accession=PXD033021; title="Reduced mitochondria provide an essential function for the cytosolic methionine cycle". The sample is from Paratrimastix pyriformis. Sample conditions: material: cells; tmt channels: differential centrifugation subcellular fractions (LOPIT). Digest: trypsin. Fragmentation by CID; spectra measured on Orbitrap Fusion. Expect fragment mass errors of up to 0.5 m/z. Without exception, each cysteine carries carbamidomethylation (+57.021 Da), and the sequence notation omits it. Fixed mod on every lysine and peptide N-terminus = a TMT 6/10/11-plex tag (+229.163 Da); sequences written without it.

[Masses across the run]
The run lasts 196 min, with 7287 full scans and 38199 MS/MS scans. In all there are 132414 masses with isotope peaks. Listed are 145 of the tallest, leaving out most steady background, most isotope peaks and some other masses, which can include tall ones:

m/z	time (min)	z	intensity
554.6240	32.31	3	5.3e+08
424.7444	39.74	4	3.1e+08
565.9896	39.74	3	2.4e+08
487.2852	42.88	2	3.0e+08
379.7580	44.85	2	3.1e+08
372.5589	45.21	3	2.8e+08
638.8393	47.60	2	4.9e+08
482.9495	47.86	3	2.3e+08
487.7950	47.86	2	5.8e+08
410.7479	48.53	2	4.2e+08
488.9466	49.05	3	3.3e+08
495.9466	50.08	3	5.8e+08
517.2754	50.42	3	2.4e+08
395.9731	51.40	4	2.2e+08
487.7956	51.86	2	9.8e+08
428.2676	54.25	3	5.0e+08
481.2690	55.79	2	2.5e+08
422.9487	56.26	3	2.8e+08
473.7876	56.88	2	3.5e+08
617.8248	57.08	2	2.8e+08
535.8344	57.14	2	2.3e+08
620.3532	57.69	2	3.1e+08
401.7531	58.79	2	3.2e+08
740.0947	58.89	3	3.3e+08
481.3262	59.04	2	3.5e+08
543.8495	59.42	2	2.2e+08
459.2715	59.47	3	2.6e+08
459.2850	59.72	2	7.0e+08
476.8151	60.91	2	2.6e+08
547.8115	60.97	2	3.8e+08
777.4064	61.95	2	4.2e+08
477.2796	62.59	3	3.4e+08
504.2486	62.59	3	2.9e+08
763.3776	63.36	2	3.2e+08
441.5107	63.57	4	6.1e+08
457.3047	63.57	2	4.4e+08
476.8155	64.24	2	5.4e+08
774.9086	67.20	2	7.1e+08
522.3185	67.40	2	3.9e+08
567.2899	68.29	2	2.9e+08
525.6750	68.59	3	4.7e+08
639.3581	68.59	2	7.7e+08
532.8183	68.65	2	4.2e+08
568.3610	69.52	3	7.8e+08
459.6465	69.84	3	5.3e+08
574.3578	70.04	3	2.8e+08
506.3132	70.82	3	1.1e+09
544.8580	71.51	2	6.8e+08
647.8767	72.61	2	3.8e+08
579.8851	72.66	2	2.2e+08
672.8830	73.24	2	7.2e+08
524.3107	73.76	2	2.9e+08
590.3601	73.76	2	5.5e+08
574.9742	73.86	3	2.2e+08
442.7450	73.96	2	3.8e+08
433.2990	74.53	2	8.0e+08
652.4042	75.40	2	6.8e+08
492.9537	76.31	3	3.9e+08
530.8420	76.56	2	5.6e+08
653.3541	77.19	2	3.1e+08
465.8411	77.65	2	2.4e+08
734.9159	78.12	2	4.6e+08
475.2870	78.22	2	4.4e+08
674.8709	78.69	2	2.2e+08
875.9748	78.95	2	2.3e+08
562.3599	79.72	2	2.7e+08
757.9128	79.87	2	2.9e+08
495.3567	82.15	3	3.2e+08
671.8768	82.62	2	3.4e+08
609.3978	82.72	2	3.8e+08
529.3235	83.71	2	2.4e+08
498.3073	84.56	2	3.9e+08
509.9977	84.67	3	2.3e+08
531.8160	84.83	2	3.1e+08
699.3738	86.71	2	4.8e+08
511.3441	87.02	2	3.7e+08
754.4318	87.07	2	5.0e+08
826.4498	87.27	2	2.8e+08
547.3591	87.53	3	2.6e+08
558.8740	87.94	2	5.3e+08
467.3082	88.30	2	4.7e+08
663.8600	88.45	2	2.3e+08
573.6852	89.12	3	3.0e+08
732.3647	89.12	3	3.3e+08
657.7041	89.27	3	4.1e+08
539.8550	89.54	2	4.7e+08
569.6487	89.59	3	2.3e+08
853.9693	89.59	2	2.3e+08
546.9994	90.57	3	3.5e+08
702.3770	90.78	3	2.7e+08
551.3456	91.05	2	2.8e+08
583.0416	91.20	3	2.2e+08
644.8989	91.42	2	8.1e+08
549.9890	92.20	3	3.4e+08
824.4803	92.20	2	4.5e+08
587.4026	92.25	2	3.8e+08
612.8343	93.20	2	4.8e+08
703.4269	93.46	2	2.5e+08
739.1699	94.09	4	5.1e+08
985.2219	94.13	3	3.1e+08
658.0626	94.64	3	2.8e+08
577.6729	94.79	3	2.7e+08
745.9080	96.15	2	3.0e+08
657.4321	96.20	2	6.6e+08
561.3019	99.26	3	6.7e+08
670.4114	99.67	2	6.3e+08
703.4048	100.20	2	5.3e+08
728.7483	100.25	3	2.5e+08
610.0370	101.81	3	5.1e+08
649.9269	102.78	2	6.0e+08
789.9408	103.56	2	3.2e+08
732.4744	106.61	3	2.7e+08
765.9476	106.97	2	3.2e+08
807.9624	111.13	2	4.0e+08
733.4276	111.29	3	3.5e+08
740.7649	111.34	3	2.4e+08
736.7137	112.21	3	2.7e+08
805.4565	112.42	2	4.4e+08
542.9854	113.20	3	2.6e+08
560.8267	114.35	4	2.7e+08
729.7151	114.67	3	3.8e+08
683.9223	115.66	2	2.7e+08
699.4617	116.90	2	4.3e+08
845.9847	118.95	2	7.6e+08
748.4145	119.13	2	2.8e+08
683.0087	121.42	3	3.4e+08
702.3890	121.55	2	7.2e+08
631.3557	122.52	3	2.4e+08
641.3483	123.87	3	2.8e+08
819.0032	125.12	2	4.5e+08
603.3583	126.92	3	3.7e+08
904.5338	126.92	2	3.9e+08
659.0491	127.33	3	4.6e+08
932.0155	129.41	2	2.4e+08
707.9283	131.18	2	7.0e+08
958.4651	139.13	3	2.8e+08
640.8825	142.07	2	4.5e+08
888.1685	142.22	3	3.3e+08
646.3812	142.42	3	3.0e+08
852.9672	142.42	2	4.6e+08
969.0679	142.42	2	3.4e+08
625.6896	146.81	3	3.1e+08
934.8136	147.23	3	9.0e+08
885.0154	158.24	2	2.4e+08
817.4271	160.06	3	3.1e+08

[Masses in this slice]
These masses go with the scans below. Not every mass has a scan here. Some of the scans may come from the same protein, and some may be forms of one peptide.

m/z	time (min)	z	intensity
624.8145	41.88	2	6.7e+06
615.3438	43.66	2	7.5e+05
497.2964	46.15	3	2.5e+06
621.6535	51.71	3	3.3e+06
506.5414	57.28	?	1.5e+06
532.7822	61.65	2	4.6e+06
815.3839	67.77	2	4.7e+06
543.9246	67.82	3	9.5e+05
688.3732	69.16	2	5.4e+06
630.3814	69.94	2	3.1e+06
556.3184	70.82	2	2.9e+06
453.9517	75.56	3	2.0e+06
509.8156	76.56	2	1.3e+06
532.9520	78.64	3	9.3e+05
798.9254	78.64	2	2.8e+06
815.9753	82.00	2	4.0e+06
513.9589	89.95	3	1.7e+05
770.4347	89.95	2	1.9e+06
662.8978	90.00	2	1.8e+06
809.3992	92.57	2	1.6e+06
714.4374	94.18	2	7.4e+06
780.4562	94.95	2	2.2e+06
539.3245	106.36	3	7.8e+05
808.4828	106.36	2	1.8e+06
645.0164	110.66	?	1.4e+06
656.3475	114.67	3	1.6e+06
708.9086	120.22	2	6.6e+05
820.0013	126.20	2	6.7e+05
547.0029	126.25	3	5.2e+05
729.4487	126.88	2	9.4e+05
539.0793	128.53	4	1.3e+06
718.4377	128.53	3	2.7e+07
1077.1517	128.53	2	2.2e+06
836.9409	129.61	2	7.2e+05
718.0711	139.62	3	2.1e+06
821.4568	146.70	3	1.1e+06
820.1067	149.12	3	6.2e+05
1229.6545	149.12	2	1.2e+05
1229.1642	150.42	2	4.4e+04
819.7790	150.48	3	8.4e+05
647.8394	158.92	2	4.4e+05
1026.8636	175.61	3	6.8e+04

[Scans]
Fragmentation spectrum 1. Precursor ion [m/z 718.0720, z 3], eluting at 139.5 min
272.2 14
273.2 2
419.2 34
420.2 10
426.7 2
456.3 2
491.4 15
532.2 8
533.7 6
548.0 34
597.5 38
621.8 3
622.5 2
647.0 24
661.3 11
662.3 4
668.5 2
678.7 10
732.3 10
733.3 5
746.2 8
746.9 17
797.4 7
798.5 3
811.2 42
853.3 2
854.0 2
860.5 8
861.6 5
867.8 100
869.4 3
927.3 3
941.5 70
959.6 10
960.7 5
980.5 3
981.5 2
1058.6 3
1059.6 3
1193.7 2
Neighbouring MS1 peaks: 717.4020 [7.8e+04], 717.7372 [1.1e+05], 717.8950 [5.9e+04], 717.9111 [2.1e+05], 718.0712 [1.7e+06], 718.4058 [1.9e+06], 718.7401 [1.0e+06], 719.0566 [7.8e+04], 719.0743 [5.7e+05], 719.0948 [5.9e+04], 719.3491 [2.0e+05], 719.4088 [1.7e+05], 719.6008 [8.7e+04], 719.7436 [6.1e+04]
Interpreted peaks:
mz,ion
272.2,y2
419.2,y3
420.2,y3 isotope
426.7,b6²⁺
491.4,b7²⁺
532.2,y4
548.0,b8²⁺
597.5,b9²⁺
647.0,b10²⁺
661.3,y5
662.3,y5 isotope
732.3,y6
733.3,y6 isotope
746.9,b12²⁺
811.2,b13²⁺
860.5,y7
861.6,y7 isotope
867.8,b14²⁺
941.5,b15²⁺
959.6,y8
960.7,y8 isotope
980.5,b16-H2O²⁺
1058.6,y9
1193.7,b9
Sequences that fit:
1. HSVDLAELVVQAEIFPR (confidence 99%)
From: Sperm-associated antigen 6 (PAPYR_1428, A0ABQ8USW8)

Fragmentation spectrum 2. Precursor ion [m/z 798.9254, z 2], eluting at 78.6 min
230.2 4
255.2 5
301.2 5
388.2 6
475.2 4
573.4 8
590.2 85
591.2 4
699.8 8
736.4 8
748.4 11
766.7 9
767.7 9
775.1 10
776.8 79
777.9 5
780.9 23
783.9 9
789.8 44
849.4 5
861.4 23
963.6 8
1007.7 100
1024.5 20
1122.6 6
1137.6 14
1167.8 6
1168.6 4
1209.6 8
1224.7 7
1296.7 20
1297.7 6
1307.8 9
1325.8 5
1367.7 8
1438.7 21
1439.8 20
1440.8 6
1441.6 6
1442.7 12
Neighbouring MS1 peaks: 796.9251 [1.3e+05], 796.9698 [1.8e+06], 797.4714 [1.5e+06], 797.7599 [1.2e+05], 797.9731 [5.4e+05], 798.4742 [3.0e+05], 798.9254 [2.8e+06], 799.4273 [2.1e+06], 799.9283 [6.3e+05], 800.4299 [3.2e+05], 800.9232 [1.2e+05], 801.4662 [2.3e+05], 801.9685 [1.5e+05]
Interpreted peaks:
mz,ion
255.2,y2-NH3
301.2,b1
388.2,b2
475.2,b3
573.4,y5
590.2,b4
591.2,b4 isotope
736.4,y6
748.4,b6
789.8,precursor-H2O²⁺
849.4,y7
861.4,b7
1007.7,y9
1024.5,b8
1122.6,y10
1137.6,b9
1209.6,y11
1224.7,b10
1296.7,y12
1307.8,b11-H2O
1325.8,b11
Sequences that fit:
1. ASSDGTLYLSTPR (confidence 99%)
From: Major royal jelly protein (PAPYR_7265, A0ABQ8UJ78)

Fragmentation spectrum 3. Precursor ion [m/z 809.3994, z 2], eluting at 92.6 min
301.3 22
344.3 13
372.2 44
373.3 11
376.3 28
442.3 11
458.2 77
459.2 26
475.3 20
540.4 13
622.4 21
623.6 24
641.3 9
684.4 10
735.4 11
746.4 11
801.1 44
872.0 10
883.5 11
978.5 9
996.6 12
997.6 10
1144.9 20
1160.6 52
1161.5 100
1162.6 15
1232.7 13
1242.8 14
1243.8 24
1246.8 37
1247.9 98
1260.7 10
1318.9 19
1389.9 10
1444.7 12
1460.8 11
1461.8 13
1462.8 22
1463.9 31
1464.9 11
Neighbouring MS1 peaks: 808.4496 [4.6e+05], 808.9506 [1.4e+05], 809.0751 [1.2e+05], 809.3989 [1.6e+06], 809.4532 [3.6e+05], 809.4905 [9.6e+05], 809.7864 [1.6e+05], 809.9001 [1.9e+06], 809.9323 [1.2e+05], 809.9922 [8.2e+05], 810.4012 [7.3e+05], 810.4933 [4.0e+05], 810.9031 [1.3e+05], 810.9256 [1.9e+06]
Interpreted peaks:
mz,ion
458.2,y4
459.2,y4 isotope
746.4,b4
1160.6,b7
Sequences that fit:
1. ECVQWLDAPDR (confidence 60%)
From: Rho-GAP domain-containing protein (PAPYR_6934, A0ABQ8UE87), if the peptide is right

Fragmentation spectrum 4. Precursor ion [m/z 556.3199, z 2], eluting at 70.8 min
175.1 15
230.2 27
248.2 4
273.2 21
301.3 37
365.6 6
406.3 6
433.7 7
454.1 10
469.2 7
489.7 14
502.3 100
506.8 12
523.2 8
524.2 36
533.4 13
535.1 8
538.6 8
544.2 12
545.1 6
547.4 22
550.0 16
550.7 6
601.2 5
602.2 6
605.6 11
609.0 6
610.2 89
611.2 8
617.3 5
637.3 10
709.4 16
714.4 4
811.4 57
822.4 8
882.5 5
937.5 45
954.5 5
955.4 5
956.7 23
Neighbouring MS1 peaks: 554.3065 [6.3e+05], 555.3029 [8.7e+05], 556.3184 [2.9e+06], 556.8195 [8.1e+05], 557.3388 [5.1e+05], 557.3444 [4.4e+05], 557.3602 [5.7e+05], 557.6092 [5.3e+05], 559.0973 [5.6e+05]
Interpreted peaks:
mz,ion
175.1,y1
273.2,a1
301.3,b1
406.3,y7²⁺
502.3,y4
547.4,precursor-H2O²⁺
610.2,b4
611.2,b4 isotope
617.3,y5
709.4,b5
714.4,y6
811.4,y7
822.4,b6
937.5,b7
Sequences that fit:
1. APPDVLDR (confidence 90%)
2. APPDVVER (confidence 5%)
From: Uncharacterized protein (PAPYR_2294, A0ABQ8UQ11)

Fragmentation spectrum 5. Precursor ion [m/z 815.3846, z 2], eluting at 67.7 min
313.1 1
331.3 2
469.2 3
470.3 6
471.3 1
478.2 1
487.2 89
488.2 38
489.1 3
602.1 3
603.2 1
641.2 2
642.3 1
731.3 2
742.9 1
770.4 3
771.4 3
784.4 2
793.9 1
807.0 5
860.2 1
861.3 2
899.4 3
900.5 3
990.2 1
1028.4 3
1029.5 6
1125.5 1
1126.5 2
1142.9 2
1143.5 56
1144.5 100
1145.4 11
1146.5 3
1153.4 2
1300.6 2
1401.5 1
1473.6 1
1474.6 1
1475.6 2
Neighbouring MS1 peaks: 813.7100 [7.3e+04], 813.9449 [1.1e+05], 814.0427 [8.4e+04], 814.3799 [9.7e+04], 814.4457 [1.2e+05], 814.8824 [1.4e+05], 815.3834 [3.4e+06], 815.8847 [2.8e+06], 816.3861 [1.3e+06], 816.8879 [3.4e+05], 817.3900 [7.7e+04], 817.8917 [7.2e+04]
Interpreted peaks:
mz,ion
331.3,b1
469.2,y4-H2O
470.3,y4-NH3
471.3,y4-NH3 isotope
478.2,b2
487.2,y4
488.2,y4 isotope
602.1,y5
603.2,y5 isotope
770.4,b4
899.4,b5
1028.4,b6
1126.5,b7-NH3
1143.5,b7
Sequences that fit:
1. TFYEEEDPSQR (confidence 99%)
From: Serine/threonine-protein phosphatase 2A 55 kDa regulatory subunit B (PAPYR_2024, A0ABQ8UQM3)

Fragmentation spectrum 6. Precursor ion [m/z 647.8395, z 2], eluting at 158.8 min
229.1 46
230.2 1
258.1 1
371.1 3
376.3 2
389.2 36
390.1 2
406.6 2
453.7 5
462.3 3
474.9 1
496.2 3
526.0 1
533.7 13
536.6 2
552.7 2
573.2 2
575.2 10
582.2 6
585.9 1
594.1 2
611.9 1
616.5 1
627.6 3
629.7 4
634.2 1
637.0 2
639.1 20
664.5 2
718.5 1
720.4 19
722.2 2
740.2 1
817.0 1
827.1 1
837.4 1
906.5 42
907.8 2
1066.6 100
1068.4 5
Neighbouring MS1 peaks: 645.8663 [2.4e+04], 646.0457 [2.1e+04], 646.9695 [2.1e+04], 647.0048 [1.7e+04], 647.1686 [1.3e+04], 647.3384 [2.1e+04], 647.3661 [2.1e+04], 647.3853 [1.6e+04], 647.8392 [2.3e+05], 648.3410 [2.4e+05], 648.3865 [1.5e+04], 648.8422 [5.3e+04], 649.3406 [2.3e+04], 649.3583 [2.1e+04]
Interpreted peaks:
mz,ion
229.1,y2
371.1,y3-H2O
389.2,y3
390.1,y3 isotope
573.2,b3
575.2,y4
639.1,precursor-H2O²⁺
720.4,b4
722.2,y5
906.5,b5
1066.6,b6
Sequences that fit:
1. ETLFWCPL (confidence 99%)
From: Major royal jelly protein (PAPYR_7265, A0ABQ8UJ78)

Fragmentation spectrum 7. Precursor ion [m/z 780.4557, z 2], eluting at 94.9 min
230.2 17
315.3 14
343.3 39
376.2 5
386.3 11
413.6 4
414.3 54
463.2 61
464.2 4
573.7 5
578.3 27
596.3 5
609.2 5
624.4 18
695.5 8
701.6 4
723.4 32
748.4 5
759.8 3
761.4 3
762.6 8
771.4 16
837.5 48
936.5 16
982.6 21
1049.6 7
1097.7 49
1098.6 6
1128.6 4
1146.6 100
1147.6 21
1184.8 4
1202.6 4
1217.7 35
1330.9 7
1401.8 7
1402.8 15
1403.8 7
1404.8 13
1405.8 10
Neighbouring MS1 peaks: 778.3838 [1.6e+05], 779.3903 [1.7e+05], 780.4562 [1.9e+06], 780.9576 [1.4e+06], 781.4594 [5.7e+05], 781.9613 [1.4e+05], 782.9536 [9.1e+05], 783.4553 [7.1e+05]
Interpreted peaks:
mz,ion
315.3,a1
343.3,b1
376.2,y1
386.3,a2
414.3,b2
463.2,y2
464.2,y2 isotope
573.7,y9²⁺
578.3,y3
596.3,a4
624.4,b4
695.5,a5
723.4,b5
771.4,precursor-H2O²⁺
837.5,y6
936.5,y7
982.6,b8
1049.6,y8
1097.7,b9
1098.6,b9 isotope
1128.6,y9-H2O
1146.6,y9
1147.6,y9 isotope
1184.8,b10
1217.7,y10
Sequences that fit:
1. LAPLVGSDDSK (confidence 99%)
From: Sperm-associated antigen 6 (PAPYR_1428, A0ABQ8USW8)

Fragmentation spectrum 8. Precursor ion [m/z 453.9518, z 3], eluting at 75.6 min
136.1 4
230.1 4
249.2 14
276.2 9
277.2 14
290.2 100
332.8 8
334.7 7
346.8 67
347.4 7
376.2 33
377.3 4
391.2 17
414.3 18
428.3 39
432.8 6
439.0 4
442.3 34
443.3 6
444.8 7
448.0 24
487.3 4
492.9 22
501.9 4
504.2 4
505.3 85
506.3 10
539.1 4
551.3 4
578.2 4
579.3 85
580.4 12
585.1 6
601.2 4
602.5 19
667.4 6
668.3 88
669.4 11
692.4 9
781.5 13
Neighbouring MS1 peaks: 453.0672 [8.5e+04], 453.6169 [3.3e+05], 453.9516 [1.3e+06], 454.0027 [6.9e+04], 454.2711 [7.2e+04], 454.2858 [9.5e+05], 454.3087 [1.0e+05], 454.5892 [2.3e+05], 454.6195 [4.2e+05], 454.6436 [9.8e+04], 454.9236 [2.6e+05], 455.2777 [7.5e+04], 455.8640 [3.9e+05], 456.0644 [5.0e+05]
Interpreted peaks:
mz,ion
136.1,immonium Y
290.2,b3²⁺
334.7,y3²⁺
346.8,b4²⁺
376.2,y1
377.3,y1 isotope
391.2,y4²⁺
414.3,a2
428.3,b5²⁺
442.3,b2
443.3,b2 isotope
448.0,precursor-H2O³⁺
487.3,y2-H2O
492.9,b6²⁺
505.3,y2
506.3,y2 isotope
579.3,b3
580.4,b3 isotope
668.3,y3
669.4,y3 isotope
692.4,b4
781.5,y4
Sequences that fit:
1. LVHLYEK (confidence 99%)
From: Serine/threonine-protein phosphatase 2A 55 kDa regulatory subunit B (PAPYR_2024, A0ABQ8UQM3)

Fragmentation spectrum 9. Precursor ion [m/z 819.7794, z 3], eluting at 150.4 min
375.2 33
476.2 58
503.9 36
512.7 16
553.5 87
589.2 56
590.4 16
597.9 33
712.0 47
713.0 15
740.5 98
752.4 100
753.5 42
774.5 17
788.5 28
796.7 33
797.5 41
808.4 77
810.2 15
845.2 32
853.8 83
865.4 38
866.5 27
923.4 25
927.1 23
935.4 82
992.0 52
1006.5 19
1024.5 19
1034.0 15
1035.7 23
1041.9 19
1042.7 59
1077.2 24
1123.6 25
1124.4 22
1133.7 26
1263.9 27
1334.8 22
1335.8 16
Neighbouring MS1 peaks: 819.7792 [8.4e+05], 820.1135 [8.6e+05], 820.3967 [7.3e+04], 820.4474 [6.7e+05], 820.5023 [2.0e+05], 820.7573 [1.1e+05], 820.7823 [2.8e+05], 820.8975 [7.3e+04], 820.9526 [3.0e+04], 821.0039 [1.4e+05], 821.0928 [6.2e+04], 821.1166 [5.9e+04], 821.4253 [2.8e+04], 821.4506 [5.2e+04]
Interpreted peaks:
mz,ion
375.2,y3
476.2,y4
512.7,b8²⁺
589.2,y5
590.4,y5 isotope
597.9,b10²⁺
712.0,b12²⁺
740.5,b13²⁺
752.4,y6
753.5,y6 isotope
796.7,b14²⁺
810.2,b6
853.8,b15²⁺
865.4,y7
866.5,y7 isotope
923.4,b7
935.4,b16²⁺
992.0,b17²⁺
1006.5,b8-H2O
1024.5,b8
1035.7,y9
1041.9,b18²⁺
1123.6,b9
1124.4,b9 isotope
1263.9,y11
1334.8,y12
1335.8,y12 isotope
Sequences that fit:
1. SYASDGLTVANNGLLYLTSLR (confidence 99%)
From: Major royal jelly protein (PAPYR_7265, A0ABQ8UJ78)

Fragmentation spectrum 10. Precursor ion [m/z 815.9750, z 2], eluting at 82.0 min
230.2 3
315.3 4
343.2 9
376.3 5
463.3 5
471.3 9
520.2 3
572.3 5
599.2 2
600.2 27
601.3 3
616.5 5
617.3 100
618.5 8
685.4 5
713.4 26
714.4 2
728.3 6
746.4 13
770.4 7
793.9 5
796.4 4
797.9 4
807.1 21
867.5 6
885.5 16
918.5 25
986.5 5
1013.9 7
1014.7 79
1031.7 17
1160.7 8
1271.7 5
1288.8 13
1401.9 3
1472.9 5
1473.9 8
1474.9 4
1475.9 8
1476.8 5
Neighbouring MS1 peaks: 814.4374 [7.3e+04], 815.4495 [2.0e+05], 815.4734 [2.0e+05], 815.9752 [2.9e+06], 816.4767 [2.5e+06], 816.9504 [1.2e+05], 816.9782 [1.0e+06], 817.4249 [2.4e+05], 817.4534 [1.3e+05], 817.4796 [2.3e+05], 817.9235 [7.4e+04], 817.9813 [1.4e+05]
Interpreted peaks:
mz,ion
315.3,a1
343.2,b1
376.3,y1
463.3,y2
471.3,b2
520.2,y3
572.3,a3
599.2,y4-H2O
600.2,b3
601.3,b3 isotope
617.3,y4
618.5,y4 isotope
685.4,a4
713.4,b4
714.4,b4 isotope
728.3,y5-H2O
746.4,y5
796.4,b5-H2O
807.1,precursor-H2O²⁺
867.5,b6-H2O
885.5,b6
918.5,y7
986.5,a7
1014.7,b7
1031.7,y8
1160.7,y9
1271.7,y10-NH3
1288.8,y10
Sequences that fit:
1. IQEITAEPGSK (confidence 99%)
From: Sperm-associated antigen 6 (PAPYR_1428, A0ABQ8USW8)

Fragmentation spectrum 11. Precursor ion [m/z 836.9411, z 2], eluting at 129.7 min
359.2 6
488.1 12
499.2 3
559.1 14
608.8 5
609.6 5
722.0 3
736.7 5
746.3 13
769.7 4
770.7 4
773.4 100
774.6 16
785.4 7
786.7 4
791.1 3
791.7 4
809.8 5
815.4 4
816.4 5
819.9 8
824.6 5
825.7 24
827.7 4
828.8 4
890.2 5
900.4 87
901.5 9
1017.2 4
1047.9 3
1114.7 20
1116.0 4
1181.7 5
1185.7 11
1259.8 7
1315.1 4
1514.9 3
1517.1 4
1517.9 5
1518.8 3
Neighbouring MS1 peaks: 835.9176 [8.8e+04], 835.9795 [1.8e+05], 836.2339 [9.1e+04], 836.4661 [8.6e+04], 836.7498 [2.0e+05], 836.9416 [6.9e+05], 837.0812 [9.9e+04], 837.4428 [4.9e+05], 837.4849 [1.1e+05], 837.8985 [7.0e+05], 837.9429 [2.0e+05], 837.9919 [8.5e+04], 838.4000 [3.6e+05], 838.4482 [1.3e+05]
Interpreted peaks:
mz,ion
359.2,b1
488.1,b2
559.1,b3
773.4,y7
785.4,b5
900.4,b6
901.5,b6 isotope
1114.7,y10
1181.7,b9
1185.7,y11
Sequences that fit:
1. EEAPEDPLALFGR (confidence 99%)
From: Methionyl-tRNA synthetase (PAPYR_8011, A0ABQ8UIQ8)

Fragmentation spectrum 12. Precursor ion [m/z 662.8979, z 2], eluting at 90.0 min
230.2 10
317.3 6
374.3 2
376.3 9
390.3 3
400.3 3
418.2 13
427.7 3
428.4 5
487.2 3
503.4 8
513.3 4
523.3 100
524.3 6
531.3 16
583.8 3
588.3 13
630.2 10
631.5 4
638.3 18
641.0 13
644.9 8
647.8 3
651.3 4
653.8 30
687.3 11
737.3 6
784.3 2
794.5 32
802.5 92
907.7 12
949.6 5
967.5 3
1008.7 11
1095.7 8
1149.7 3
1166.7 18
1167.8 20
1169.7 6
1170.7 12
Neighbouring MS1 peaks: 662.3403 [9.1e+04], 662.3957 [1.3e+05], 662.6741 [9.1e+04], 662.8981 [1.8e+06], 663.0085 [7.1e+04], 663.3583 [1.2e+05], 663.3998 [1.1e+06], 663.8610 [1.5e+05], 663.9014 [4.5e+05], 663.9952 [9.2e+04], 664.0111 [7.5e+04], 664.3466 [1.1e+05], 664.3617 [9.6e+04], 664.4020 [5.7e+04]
Interpreted peaks:
mz,ion
317.3,b1
376.3,y1
390.3,a2
400.3,b2-H2O
418.2,b2
503.4,a3
513.3,b3-H2O
523.3,y2
524.3,y2 isotope
531.3,b3
588.3,b4
638.3,y3
653.8,precursor-H2O²⁺
687.3,b5
737.3,y4
784.3,b6-H2O
794.5,y5
802.5,b6
907.7,y6
949.6,b7
1008.7,y7
Sequences that fit:
1. STIGVDFK (confidence 99%)
From: Ras-related protein Rab-1A (PAPYR_3718, A0ABQ8UNY9)

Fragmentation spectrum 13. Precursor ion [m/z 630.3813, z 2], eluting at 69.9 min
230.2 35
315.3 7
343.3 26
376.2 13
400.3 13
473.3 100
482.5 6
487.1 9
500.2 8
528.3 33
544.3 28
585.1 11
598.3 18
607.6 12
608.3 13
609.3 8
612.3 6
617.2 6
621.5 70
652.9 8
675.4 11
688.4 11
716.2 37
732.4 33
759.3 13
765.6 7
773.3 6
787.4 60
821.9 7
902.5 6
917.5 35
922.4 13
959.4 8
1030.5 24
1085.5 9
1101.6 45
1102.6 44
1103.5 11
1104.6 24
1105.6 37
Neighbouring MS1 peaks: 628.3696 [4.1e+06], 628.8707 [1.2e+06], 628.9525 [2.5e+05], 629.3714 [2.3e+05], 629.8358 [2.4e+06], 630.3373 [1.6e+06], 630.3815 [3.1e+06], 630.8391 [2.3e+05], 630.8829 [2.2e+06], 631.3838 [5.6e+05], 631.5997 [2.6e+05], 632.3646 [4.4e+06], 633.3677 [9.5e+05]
Interpreted peaks:
mz,ion
315.3,a1
343.3,b1
376.2,y1
400.3,b2
473.3,y2
500.2,a3
528.3,b3
544.3,y3
621.5,precursor-H2O²⁺
675.4,y4
688.4,a5
716.2,b5
732.4,y5
787.4,b6
917.5,y7
Sequences that fit:
1. LGQGMAPK (confidence 99%)
From: Ras-related protein Rab-1A (PAPYR_3718, A0ABQ8UNY9)

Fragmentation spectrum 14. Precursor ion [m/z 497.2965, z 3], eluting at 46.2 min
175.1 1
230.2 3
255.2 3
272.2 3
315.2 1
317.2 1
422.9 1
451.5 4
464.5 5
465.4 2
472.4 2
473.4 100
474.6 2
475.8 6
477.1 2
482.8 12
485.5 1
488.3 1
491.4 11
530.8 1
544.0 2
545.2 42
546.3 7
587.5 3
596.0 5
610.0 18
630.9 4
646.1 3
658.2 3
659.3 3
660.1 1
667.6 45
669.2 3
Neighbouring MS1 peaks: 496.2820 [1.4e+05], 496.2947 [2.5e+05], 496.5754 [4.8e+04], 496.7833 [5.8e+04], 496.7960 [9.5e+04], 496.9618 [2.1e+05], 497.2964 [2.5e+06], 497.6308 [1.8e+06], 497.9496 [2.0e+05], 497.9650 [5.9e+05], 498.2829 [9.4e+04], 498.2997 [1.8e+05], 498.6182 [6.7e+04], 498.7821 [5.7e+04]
Interpreted peaks:
mz,ion
272.2,y2
473.4,y6²⁺
491.4,precursor-H2O³⁺
545.2,b3
546.3,b3 isotope
587.5,y8²⁺
610.0,b7²⁺
Sequences that fit:
1. SLDTTNKPR (confidence 99%)
From: Meiosis protein mei2 (PAPYR_10894, A0ABQ8U8T1)

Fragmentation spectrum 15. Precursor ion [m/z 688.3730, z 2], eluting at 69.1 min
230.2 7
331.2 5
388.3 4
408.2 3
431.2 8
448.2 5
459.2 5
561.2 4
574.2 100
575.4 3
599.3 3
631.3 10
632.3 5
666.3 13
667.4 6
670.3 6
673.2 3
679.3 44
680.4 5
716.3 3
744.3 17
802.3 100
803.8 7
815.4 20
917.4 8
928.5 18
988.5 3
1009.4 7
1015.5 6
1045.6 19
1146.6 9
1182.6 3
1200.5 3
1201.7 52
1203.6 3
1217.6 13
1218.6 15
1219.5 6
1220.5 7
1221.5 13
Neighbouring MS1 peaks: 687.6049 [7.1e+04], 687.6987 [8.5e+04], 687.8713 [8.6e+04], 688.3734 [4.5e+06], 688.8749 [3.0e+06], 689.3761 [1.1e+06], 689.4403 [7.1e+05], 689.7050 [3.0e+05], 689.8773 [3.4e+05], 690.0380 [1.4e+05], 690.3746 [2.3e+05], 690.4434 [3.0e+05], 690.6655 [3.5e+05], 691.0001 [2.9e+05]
Interpreted peaks:
mz,ion
331.2,b1
388.3,b2
448.2,y4
561.2,y5
574.2,b4
575.4,b4 isotope
631.3,b5
679.3,precursor-H2O²⁺
716.3,a6
744.3,b6
802.3,y8
815.4,b7
917.4,y9
928.5,b8
988.5,y10
1015.5,b9
1045.6,y11
1201.7,b11
Sequences that fit:
1. TGADGIALSADR (confidence 99%)
From: Major royal jelly protein (PAPYR_7265, A0ABQ8UJ78)

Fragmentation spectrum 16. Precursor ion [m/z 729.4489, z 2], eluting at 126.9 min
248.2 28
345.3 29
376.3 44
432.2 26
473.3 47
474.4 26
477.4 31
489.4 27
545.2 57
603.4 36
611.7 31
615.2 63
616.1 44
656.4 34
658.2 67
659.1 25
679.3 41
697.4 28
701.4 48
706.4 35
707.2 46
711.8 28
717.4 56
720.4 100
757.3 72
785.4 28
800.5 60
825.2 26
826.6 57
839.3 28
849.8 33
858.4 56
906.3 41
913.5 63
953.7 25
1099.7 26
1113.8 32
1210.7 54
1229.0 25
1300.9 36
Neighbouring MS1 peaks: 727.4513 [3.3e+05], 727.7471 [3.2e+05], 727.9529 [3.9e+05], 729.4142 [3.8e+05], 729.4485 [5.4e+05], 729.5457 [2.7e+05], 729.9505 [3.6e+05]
Interpreted peaks:
mz,ion
345.3,b1
432.2,b2
545.2,b3
658.2,b4
659.1,b4 isotope
701.4,y6
720.4,precursor-H2O²⁺
757.3,b5
800.5,y7
858.4,b6
913.5,y8
953.7,b7-H2O
1099.7,b8
1113.8,y10
Sequences that fit:
1. DSLLVTIQALR (confidence 99%)
From: CCDC77 protein (PAPYR_1818, A0ABQ8UTF5)

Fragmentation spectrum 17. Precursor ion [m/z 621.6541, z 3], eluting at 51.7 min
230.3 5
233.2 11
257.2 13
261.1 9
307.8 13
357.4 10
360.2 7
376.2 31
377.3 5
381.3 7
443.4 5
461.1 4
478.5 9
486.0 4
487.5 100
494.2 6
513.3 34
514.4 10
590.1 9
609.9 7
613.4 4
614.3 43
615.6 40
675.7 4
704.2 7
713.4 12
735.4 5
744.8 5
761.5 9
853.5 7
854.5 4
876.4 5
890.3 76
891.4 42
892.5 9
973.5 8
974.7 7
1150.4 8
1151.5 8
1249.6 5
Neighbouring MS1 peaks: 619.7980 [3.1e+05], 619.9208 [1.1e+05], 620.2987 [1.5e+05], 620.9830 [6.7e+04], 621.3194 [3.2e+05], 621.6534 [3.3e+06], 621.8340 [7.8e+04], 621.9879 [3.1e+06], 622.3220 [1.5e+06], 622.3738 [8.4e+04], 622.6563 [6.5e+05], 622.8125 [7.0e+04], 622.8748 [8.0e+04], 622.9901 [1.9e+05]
Interpreted peaks:
mz,ion
257.2,y2²⁺
307.8,y3²⁺
357.4,y4²⁺
376.2,y1
377.3,y1 isotope
478.5,y6-H2O²⁺
487.5,y6²⁺
494.2,b7²⁺
513.3,y2
514.4,y2 isotope
590.1,b3
614.3,y3
615.6,precursor-H2O³⁺
675.7,b10²⁺
704.2,b4
713.4,y4
735.4,b11-H2O²⁺
876.4,y5
890.3,b6
891.4,b6 isotope
973.5,y6
1150.4,b8
1249.6,b9
Sequences that fit:
1. ECANGEPYVTHK (confidence 99%)
From: Cathepsin B (PAPYR_952, A0ABQ8UT81)

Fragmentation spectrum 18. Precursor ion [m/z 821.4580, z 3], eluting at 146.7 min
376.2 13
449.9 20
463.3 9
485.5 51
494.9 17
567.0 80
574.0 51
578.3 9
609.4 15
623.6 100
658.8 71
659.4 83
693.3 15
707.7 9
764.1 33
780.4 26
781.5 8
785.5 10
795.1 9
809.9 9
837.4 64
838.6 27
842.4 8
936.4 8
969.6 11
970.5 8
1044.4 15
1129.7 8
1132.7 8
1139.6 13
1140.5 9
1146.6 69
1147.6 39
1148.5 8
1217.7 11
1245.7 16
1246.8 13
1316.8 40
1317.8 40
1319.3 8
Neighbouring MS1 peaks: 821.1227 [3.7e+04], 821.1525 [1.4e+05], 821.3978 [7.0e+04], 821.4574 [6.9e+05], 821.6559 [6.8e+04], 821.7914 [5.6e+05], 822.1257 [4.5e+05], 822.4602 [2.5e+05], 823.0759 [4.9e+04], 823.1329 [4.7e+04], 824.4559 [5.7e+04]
Compared with scan 7, this peptide measures about 902.46 Da heavier. Recurring here: scan 7's y1, y2, y3, y6, y7, y9, y9²⁺ and y10. Moved by the same mass: that scan's b1 to 1245.7 (b11 here), b2 to 1316.8 (b12 here).
Interpreted peaks:
mz,ion
376.2,y1
449.9,b8²⁺
463.3,y2
485.5,b9²⁺
567.0,b10²⁺
574.0,y9²⁺
578.3,y3
609.4,y10²⁺
623.6,b11²⁺
658.8,b12²⁺
693.3,y4
707.7,b13²⁺
764.1,b14²⁺
780.4,y5
781.5,y5 isotope
785.5,b7
837.4,y6
838.6,y6 isotope
842.4,b16²⁺
936.4,y7
969.6,b9
970.5,b9 isotope
1044.4,b20²⁺
1129.7,y9-NH3
1132.7,b10
1146.6,y9
1147.6,y9 isotope
1217.7,y10
1245.7,b11
1246.8,b11 isotope
1316.8,b12
1317.8,b12 isotope
Sequences that fit:
1. AVADAGAIAYLAPLVGSDDSK (confidence 99%)
From: Sperm-associated antigen 6 (PAPYR_1428, A0ABQ8USW8)

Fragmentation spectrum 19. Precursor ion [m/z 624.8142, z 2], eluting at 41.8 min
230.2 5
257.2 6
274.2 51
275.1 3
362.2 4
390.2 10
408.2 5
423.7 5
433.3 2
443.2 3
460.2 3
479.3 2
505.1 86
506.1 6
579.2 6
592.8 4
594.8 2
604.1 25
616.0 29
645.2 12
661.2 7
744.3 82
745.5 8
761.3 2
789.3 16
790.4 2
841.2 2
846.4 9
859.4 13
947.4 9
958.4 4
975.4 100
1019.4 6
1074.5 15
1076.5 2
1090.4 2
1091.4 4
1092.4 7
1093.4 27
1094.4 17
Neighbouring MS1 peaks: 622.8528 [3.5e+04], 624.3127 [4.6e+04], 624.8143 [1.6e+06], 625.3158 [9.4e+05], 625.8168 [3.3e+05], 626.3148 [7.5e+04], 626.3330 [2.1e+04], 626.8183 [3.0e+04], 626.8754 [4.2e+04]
Interpreted peaks:
mz,ion
257.2,y2-NH3
274.2,y2
362.2,a1
390.2,b1
443.2,y4-NH3
460.2,y4
505.1,b2
506.1,b2 isotope
604.1,b3
616.0,precursor-H2O²⁺
645.2,y6
661.2,b4
744.3,y7
745.5,y7 isotope
761.3,a5
789.3,b5
790.4,b5 isotope
841.2,y8-H2O
846.4,b6
859.4,y8
947.4,a7
958.4,b7-NH3
975.4,b7
1074.5,b8
Sequences that fit:
1. CDVGQGEVR (confidence 99%)
From: Methionyl-tRNA synthetase (PAPYR_8011, A0ABQ8UIQ8)

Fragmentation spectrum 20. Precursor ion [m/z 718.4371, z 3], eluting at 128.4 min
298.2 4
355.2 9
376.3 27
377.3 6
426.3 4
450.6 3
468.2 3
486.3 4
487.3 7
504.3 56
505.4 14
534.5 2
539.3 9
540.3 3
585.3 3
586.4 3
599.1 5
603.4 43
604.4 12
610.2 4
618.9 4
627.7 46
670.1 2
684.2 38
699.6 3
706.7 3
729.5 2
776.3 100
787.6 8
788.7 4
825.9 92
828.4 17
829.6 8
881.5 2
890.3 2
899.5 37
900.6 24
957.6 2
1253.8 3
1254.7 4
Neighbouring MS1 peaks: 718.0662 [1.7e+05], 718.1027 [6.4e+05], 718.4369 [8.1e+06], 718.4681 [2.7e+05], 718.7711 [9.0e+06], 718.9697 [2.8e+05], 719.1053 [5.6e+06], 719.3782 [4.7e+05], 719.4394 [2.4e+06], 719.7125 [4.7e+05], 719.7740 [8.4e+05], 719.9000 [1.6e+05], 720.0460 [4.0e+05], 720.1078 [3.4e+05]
Interpreted peaks:
mz,ion
376.3,y1
377.3,y1 isotope
426.3,b2-H2O
486.3,y2-H2O
487.3,y2-NH3
504.3,y2
505.4,y2 isotope
534.5,b9²⁺
585.3,y3-H2O
586.4,y3-NH3
599.1,b10²⁺
603.4,y3
604.4,y3 isotope
627.7,b11²⁺ or y10²⁺
684.2,b12²⁺
729.5,b5
776.3,b14²⁺
787.6,y5
788.7,y5 isotope
825.9,b15²⁺
828.4,b6
829.6,b6 isotope
881.5,b7-H2O
899.5,b7
900.6,y6
957.6,y7
1253.8,b11
1254.7,y10
Sequences that fit:
1. ITVEGVAPAEGLAIVQK (confidence 99%)
From: Methionyl-tRNA synthetase (PAPYR_8011, A0ABQ8UIQ8)

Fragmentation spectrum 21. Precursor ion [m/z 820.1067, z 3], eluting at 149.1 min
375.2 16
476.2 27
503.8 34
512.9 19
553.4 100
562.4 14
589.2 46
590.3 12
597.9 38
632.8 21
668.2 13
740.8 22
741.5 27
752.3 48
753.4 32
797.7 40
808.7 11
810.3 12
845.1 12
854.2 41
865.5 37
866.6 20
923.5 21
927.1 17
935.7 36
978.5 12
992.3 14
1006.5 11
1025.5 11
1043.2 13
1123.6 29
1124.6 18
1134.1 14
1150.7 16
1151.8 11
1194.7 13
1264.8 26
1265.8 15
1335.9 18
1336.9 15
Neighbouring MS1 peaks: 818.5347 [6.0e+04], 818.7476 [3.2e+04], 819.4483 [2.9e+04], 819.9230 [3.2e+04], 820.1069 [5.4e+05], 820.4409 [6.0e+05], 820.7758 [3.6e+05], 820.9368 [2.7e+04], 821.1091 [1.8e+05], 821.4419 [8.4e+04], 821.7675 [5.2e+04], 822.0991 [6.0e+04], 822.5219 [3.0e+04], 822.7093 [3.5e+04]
Relative to scan 9, the neutral mass is about 0.98 Da heavier. The peaks in common include that scan's b15²⁺, b16²⁺, b17²⁺, y3, y4, y5, y6 and y7.
Interpreted peaks:
mz,ion
375.2,y3
476.2,y4
512.9,b8²⁺
562.4,b9²⁺
589.2,y5
590.3,y5 isotope
597.9,b10²⁺
632.8,y11²⁺
668.2,y12²⁺
740.8,b13²⁺
752.3,y6
797.7,b14²⁺
810.3,b6
854.2,b15²⁺
865.5,y7
866.6,y7 isotope
923.5,b7
935.7,b16²⁺
978.5,y8
992.3,b17²⁺
1006.5,b8-H2O
1123.6,b9
1124.6,b9 isotope
1150.7,y10
1151.8,y10 isotope
1194.7,b10
1264.8,y11
1265.8,y11 isotope
1335.9,y12
1336.9,y12 isotope
Sequences that fit:
1. SYASDGLTVANN[Deamidated]GLLYLTSLR (confidence 90%)
From: Major royal jelly protein (PAPYR_7265, A0ABQ8UJ78)

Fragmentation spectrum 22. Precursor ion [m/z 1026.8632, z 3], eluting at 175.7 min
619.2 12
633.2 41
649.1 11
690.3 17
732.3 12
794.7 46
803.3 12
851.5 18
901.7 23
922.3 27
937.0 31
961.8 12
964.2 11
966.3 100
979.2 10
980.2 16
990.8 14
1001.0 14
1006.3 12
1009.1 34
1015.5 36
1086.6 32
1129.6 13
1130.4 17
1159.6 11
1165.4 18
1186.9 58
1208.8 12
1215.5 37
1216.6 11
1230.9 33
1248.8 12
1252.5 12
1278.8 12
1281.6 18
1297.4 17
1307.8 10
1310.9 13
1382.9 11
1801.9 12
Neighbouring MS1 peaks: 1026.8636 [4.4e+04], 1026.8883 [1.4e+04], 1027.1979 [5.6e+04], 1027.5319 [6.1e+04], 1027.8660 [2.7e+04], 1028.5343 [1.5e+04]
Interpreted peaks:
mz,ion
619.2,y6
732.3,y7
803.3,y8
851.5,b12²⁺
937.0,b14²⁺
980.2,b15²⁺
1129.6,b18-H2O²⁺
1230.9,b20²⁺
1281.6,b21²⁺
1297.4,b9
1307.8,b22-H2O²⁺
Sequences that fit:
1. NCPELLNNLQYLVASTESAITATNGR (confidence 60%)
From: Tuftelin-interacting protein 11 (PAPYR_3200, A0ABQ8UQ14), if the peptide is right

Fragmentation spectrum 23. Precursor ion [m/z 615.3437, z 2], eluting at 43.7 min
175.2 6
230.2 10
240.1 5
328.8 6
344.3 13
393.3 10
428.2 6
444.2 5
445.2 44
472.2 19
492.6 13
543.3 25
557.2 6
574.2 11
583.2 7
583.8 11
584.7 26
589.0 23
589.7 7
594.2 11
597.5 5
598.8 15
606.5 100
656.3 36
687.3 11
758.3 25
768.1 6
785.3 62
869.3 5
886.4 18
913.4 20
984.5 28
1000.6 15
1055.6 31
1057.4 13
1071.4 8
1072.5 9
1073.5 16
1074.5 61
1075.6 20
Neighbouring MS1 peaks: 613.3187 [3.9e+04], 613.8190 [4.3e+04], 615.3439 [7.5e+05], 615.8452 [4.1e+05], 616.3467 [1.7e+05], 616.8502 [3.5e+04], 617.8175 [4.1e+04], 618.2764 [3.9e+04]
Interpreted peaks:
mz,ion
175.2,y1
344.3,b1 or y6²⁺
428.2,y4-NH3
444.2,a2
445.2,y4
472.2,b2
543.3,b3
557.2,y5-NH3
574.2,y5
606.5,precursor-H2O²⁺
656.3,b4
687.3,y6
758.3,y7
785.3,b5
869.3,y8-NH3
886.4,y8
913.4,b6
984.5,b7
1055.6,b8
Sequences that fit:
1. NQALEQAAR (confidence 99%)
From: Tuftelin-interacting protein 11 (PAPYR_3200, A0ABQ8UQ14)

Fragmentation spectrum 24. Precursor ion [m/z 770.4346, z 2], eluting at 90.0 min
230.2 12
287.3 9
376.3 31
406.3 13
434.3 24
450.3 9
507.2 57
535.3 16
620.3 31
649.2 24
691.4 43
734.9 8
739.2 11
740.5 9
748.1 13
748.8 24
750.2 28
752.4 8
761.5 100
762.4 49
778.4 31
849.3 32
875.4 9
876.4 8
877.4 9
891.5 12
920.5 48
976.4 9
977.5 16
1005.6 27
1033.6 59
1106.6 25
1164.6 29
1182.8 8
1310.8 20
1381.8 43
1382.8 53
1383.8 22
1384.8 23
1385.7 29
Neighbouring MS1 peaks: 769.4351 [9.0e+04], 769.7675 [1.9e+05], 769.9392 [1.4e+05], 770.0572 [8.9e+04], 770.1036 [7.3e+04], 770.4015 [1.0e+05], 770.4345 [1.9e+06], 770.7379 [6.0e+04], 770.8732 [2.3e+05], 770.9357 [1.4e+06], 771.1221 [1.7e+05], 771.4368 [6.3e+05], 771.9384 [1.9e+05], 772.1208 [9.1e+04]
Interpreted peaks:
mz,ion
287.3,b1
376.3,y1
406.3,a2
434.3,b2
507.2,y2 or a3
535.3,b3
620.3,y3
649.2,b4
691.4,y4
761.5,precursor-H2O²⁺
778.4,b5
849.3,b6
891.5,y6
920.5,b7
1005.6,y7
1033.6,b8
1106.6,y8
1164.6,b9
Sequences that fit:
1. GFTNEAAIMK (confidence 99%)
From: Cathepsin B (PAPYR_952, A0ABQ8UT81)

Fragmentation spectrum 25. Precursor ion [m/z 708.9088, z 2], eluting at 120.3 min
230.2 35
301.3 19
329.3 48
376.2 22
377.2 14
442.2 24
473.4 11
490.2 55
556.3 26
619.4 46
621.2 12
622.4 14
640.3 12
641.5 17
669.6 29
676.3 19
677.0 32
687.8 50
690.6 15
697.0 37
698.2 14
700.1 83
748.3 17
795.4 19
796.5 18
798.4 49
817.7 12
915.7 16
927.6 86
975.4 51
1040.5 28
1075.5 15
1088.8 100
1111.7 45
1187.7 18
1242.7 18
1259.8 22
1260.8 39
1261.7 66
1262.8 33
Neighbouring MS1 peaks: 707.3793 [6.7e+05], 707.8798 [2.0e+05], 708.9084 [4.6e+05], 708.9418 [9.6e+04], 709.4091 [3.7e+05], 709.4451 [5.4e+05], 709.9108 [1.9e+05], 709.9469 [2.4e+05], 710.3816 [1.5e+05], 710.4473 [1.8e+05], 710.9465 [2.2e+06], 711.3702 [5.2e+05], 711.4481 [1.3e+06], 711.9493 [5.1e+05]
Interpreted peaks:
mz,ion
301.3,a1
329.3,b1
442.2,b2
473.4,y4-NH3
490.2,y4
556.3,b3
619.4,y5
641.5,a4
669.6,b4
700.1,precursor-H2O²⁺
748.3,y6
798.4,b5
927.6,b6
975.4,y8
1040.5,b7
1088.8,y9
1111.7,b8
1242.7,b9
Sequences that fit:
1. VLNLEEIAMR (confidence 99%)
From: Methionyl-tRNA synthetase (PAPYR_8011, A0ABQ8UIQ8)

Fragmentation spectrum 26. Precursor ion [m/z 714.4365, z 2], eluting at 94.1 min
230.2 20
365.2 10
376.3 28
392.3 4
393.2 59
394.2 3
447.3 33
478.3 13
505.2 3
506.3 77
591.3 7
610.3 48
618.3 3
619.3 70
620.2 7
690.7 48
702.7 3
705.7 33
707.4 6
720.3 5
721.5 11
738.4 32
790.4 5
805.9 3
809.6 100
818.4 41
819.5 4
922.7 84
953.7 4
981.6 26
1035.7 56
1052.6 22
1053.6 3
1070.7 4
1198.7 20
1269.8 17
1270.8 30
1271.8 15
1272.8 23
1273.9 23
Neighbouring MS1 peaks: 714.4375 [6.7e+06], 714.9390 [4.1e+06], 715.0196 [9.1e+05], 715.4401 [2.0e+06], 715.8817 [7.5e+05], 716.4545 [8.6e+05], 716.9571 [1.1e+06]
Interpreted peaks:
mz,ion
365.2,a1
376.3,y1
393.2,b1
394.2,b1 isotope
447.3,y2
478.3,a2
506.3,b2
591.3,a3
610.3,y3
619.3,b3
620.2,b3 isotope
705.7,precursor-H2O²⁺
721.5,y4-NH3
738.4,y4
809.6,y5
818.4,b5
819.5,b5 isotope
922.7,y6
953.7,a6
981.6,b6
1035.7,y7
1052.6,b7
1053.6,b7 isotope
Sequences that fit:
1. YIIAQYAK (confidence 99%)
From: Sperm-associated antigen 6 (PAPYR_1428, A0ABQ8USW8)

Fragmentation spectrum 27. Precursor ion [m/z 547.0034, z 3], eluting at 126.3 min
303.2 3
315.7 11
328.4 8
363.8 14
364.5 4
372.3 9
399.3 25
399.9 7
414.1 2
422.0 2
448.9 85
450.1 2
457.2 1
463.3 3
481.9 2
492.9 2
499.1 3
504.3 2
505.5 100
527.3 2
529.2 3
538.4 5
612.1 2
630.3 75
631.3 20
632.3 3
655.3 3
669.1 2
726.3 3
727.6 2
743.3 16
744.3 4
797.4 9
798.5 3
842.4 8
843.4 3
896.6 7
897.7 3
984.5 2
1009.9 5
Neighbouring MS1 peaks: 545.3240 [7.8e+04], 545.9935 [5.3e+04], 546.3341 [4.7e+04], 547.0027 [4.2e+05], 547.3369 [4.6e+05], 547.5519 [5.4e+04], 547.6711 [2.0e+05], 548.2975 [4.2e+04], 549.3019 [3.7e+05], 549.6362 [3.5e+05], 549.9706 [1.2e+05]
Interpreted peaks:
mz,ion
303.2,y2
315.7,y5²⁺
328.4,b4²⁺
363.8,b5²⁺ or y6-NH3²⁺
372.3,y6²⁺
399.3,b6²⁺
448.9,b7²⁺
505.5,b8²⁺
527.3,b3
630.3,y5
631.3,y5 isotope
655.3,b4
669.1,b11²⁺
743.3,y6
744.3,y6 isotope
797.4,b6
798.5,b6 isotope
842.4,y7
843.4,y7 isotope
896.6,b7
897.7,b7 isotope
984.5,y9
Sequences that fit:
1. ALIQAAVLPMVQR (confidence 99%)
From: Tuftelin-interacting protein 11 (PAPYR_3200, A0ABQ8UQ14)

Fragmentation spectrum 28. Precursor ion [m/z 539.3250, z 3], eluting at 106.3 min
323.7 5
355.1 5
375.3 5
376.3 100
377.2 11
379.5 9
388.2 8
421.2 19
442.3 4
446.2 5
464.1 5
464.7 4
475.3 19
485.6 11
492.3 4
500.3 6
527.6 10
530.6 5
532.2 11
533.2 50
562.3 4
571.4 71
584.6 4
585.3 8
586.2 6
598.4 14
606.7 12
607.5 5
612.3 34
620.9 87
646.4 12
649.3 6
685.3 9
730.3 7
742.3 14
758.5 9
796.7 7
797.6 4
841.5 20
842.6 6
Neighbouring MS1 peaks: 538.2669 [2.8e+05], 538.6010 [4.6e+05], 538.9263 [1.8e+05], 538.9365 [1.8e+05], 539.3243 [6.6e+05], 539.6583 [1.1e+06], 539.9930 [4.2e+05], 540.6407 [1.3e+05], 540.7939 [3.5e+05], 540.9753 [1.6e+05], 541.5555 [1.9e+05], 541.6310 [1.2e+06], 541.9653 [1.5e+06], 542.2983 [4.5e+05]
Interpreted peaks:
mz,ion
323.7,y4²⁺
376.3,y1
377.2,y1 isotope
388.2,y5²⁺
421.2,b6²⁺
442.3,b2
475.3,y2
485.6,b7²⁺
532.2,y3
562.3,b9-H2O²⁺
571.4,b9²⁺
620.9,b10²⁺
646.4,y4
685.3,b4
742.3,b5
841.5,b6
842.6,b6 isotope
Sequences that fit:
1. IVGWGVENGVK (confidence 99%)
From: Cathepsin B (PAPYR_952, A0ABQ8UT81)

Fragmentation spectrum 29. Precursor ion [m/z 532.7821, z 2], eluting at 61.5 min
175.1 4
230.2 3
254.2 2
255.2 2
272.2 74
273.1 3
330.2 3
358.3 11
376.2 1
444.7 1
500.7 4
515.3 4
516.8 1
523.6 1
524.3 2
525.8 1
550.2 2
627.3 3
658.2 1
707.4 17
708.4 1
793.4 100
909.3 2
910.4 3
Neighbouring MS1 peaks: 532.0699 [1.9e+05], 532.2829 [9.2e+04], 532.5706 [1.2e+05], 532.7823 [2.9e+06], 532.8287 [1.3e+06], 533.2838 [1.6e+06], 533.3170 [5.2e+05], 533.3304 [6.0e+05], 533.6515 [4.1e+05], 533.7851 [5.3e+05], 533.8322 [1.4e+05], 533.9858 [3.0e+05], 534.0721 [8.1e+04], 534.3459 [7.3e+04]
Interpreted peaks: none
Sequences that fit: unassigned

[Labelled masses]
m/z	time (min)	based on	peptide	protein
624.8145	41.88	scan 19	CDVGQGEVR	Methionyl-tRNA synthetase (A0ABQ8UIQ8)
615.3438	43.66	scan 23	NQALEQAAR	Tuftelin-interacting protein 11 (A0ABQ8UQ14)
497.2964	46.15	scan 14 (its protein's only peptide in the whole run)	SLDTTNKPR	Meiosis protein mei2 (A0ABQ8U8T1) (rests on one peptide)
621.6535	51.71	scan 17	ECANGEPYVTHK	Cathepsin B (A0ABQ8UT81)
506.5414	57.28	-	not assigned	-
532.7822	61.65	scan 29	not assigned	-
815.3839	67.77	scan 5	TFYEEEDPSQR	Serine/threonine-protein phosphatase 2A 55 kDa regulatory subunit B (A0ABQ8UQM3)
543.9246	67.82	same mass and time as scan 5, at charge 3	TFYEEEDPSQR	Serine/threonine-protein phosphatase 2A 55 kDa regulatory subunit B (A0ABQ8UQM3)
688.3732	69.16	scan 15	TGADGIALSADR	Major royal jelly protein (A0ABQ8UJ78)
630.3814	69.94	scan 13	LGQGMAPK	Ras-related protein Rab-1A (A0ABQ8UNY9)
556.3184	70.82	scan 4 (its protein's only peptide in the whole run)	APPDVLDR	Uncharacterized protein (A0ABQ8UQ11) (rests on one peptide)
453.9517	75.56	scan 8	LVHLYEK	Serine/threonine-protein phosphatase 2A 55 kDa regulatory subunit B (A0ABQ8UQM3)
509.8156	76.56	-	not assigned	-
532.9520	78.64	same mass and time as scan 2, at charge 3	ASSDGTLYLSTPR	Major royal jelly protein (A0ABQ8UJ78)
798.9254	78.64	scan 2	ASSDGTLYLSTPR	Major royal jelly protein (A0ABQ8UJ78)
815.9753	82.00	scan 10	IQEITAEPGSK	Sperm-associated antigen 6 (A0ABQ8USW8)
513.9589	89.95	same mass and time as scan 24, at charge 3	GFTNEAAIMK	Cathepsin B (A0ABQ8UT81)
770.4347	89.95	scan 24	GFTNEAAIMK	Cathepsin B (A0ABQ8UT81)
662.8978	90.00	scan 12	STIGVDFK	Ras-related protein Rab-1A (A0ABQ8UNY9)
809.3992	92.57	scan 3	ECVQWLDAPDR (uncertain)	Rho-GAP domain-containing protein (A0ABQ8UE87), if the peptide is right
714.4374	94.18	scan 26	YIIAQYAK	Sperm-associated antigen 6 (A0ABQ8USW8)
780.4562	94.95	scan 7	LAPLVGSDDSK	Sperm-associated antigen 6 (A0ABQ8USW8)
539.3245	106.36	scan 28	IVGWGVENGVK	Cathepsin B (A0ABQ8UT81)
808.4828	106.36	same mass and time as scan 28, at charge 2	IVGWGVENGVK	Cathepsin B (A0ABQ8UT81)
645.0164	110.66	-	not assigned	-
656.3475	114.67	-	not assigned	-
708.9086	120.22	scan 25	VLNLEEIAMR	Methionyl-tRNA synthetase (A0ABQ8UIQ8)
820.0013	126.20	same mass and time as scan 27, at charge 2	ALIQAAVLPMVQR	Tuftelin-interacting protein 11 (A0ABQ8UQ14)
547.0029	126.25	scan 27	ALIQAAVLPMVQR	Tuftelin-interacting protein 11 (A0ABQ8UQ14)
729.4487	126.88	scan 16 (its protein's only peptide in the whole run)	DSLLVTIQALR	CCDC77 protein (A0ABQ8UTF5) (rests on one peptide)
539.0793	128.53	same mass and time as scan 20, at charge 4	ITVEGVAPAEGLAIVQK	Methionyl-tRNA synthetase (A0ABQ8UIQ8)
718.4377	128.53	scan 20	ITVEGVAPAEGLAIVQK	Methionyl-tRNA synthetase (A0ABQ8UIQ8)
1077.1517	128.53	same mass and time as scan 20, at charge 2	ITVEGVAPAEGLAIVQK	Methionyl-tRNA synthetase (A0ABQ8UIQ8)
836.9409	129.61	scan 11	EEAPEDPLALFGR	Methionyl-tRNA synthetase (A0ABQ8UIQ8)
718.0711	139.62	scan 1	HSVDLAELVVQAEIFPR	Sperm-associated antigen 6 (A0ABQ8USW8)
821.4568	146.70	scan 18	AVADAGAIAYLAPLVGSDDSK	Sperm-associated antigen 6 (A0ABQ8USW8)
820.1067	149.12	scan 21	SYASDGLTVANN[Deamidated]GLLYLTSLR	Major royal jelly protein (A0ABQ8UJ78)
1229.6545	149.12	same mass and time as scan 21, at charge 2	SYASDGLTVANN[Deamidated]GLLYLTSLR	Major royal jelly protein (A0ABQ8UJ78)
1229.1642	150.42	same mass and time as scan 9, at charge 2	SYASDGLTVANNGLLYLTSLR	Major royal jelly protein (A0ABQ8UJ78)
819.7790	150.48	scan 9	SYASDGLTVANNGLLYLTSLR	Major royal jelly protein (A0ABQ8UJ78)
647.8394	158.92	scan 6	ETLFWCPL	Major royal jelly protein (A0ABQ8UJ78)
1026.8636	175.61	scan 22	NCPELLNNLQYLVASTESAITATNGR (uncertain)	Tuftelin-interacting protein 11 (A0ABQ8UQ14), if the peptide is right

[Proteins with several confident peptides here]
- Scans 1, 7, 10, 18 and 26: 5 peptides of Sperm-associated antigen 6 (PAPYR_1428, A0ABQ8USW8). These scans cover residues 203-223, 238-254, 430-437 and 458-468 of its 506 residues.
- Scans 2, 6, 9, 15 and 21: 4 peptides of Major royal jelly protein (PAPYR_7265, A0ABQ8UJ78). These scans cover residues 60-72, 254-273 and 307-327 of its 469 residues.
- Scans 5 and 8: 2 peptides of Serine/threonine-protein phosphatase 2A 55 kDa regulatory subunit B (PAPYR_2024, A0ABQ8UQM3). These scans cover residues 213-223 and 278-284 of its 399 residues.
- Scans 11, 19, 20 and 25: 4 peptides of Methionyl-tRNA synthetase (PAPYR_8011, A0ABQ8UIQ8). These scans cover residues 83-92, 125-137, 162-170 and 236-252 of its 295 residues.
- Scans 12 and 13: 2 peptides of Ras-related protein Rab-1A (PAPYR_3718, A0ABQ8UNY9). These scans cover residues 38-45 and 172-179 of its 201 residues.
- Scans 17, 24 and 28: 3 peptides of Cathepsin B (PAPYR_952, A0ABQ8UT81). These scans cover residues 187-198, 206-215 and 256-266 of its 306 residues.
- Scans 23 and 27: 2 peptides of Tuftelin-interacting protein 11 (PAPYR_3200, A0ABQ8UQ14). These scans cover residues 335-343 and 540-552 of its 813 residues. Scan 22 may belong here too.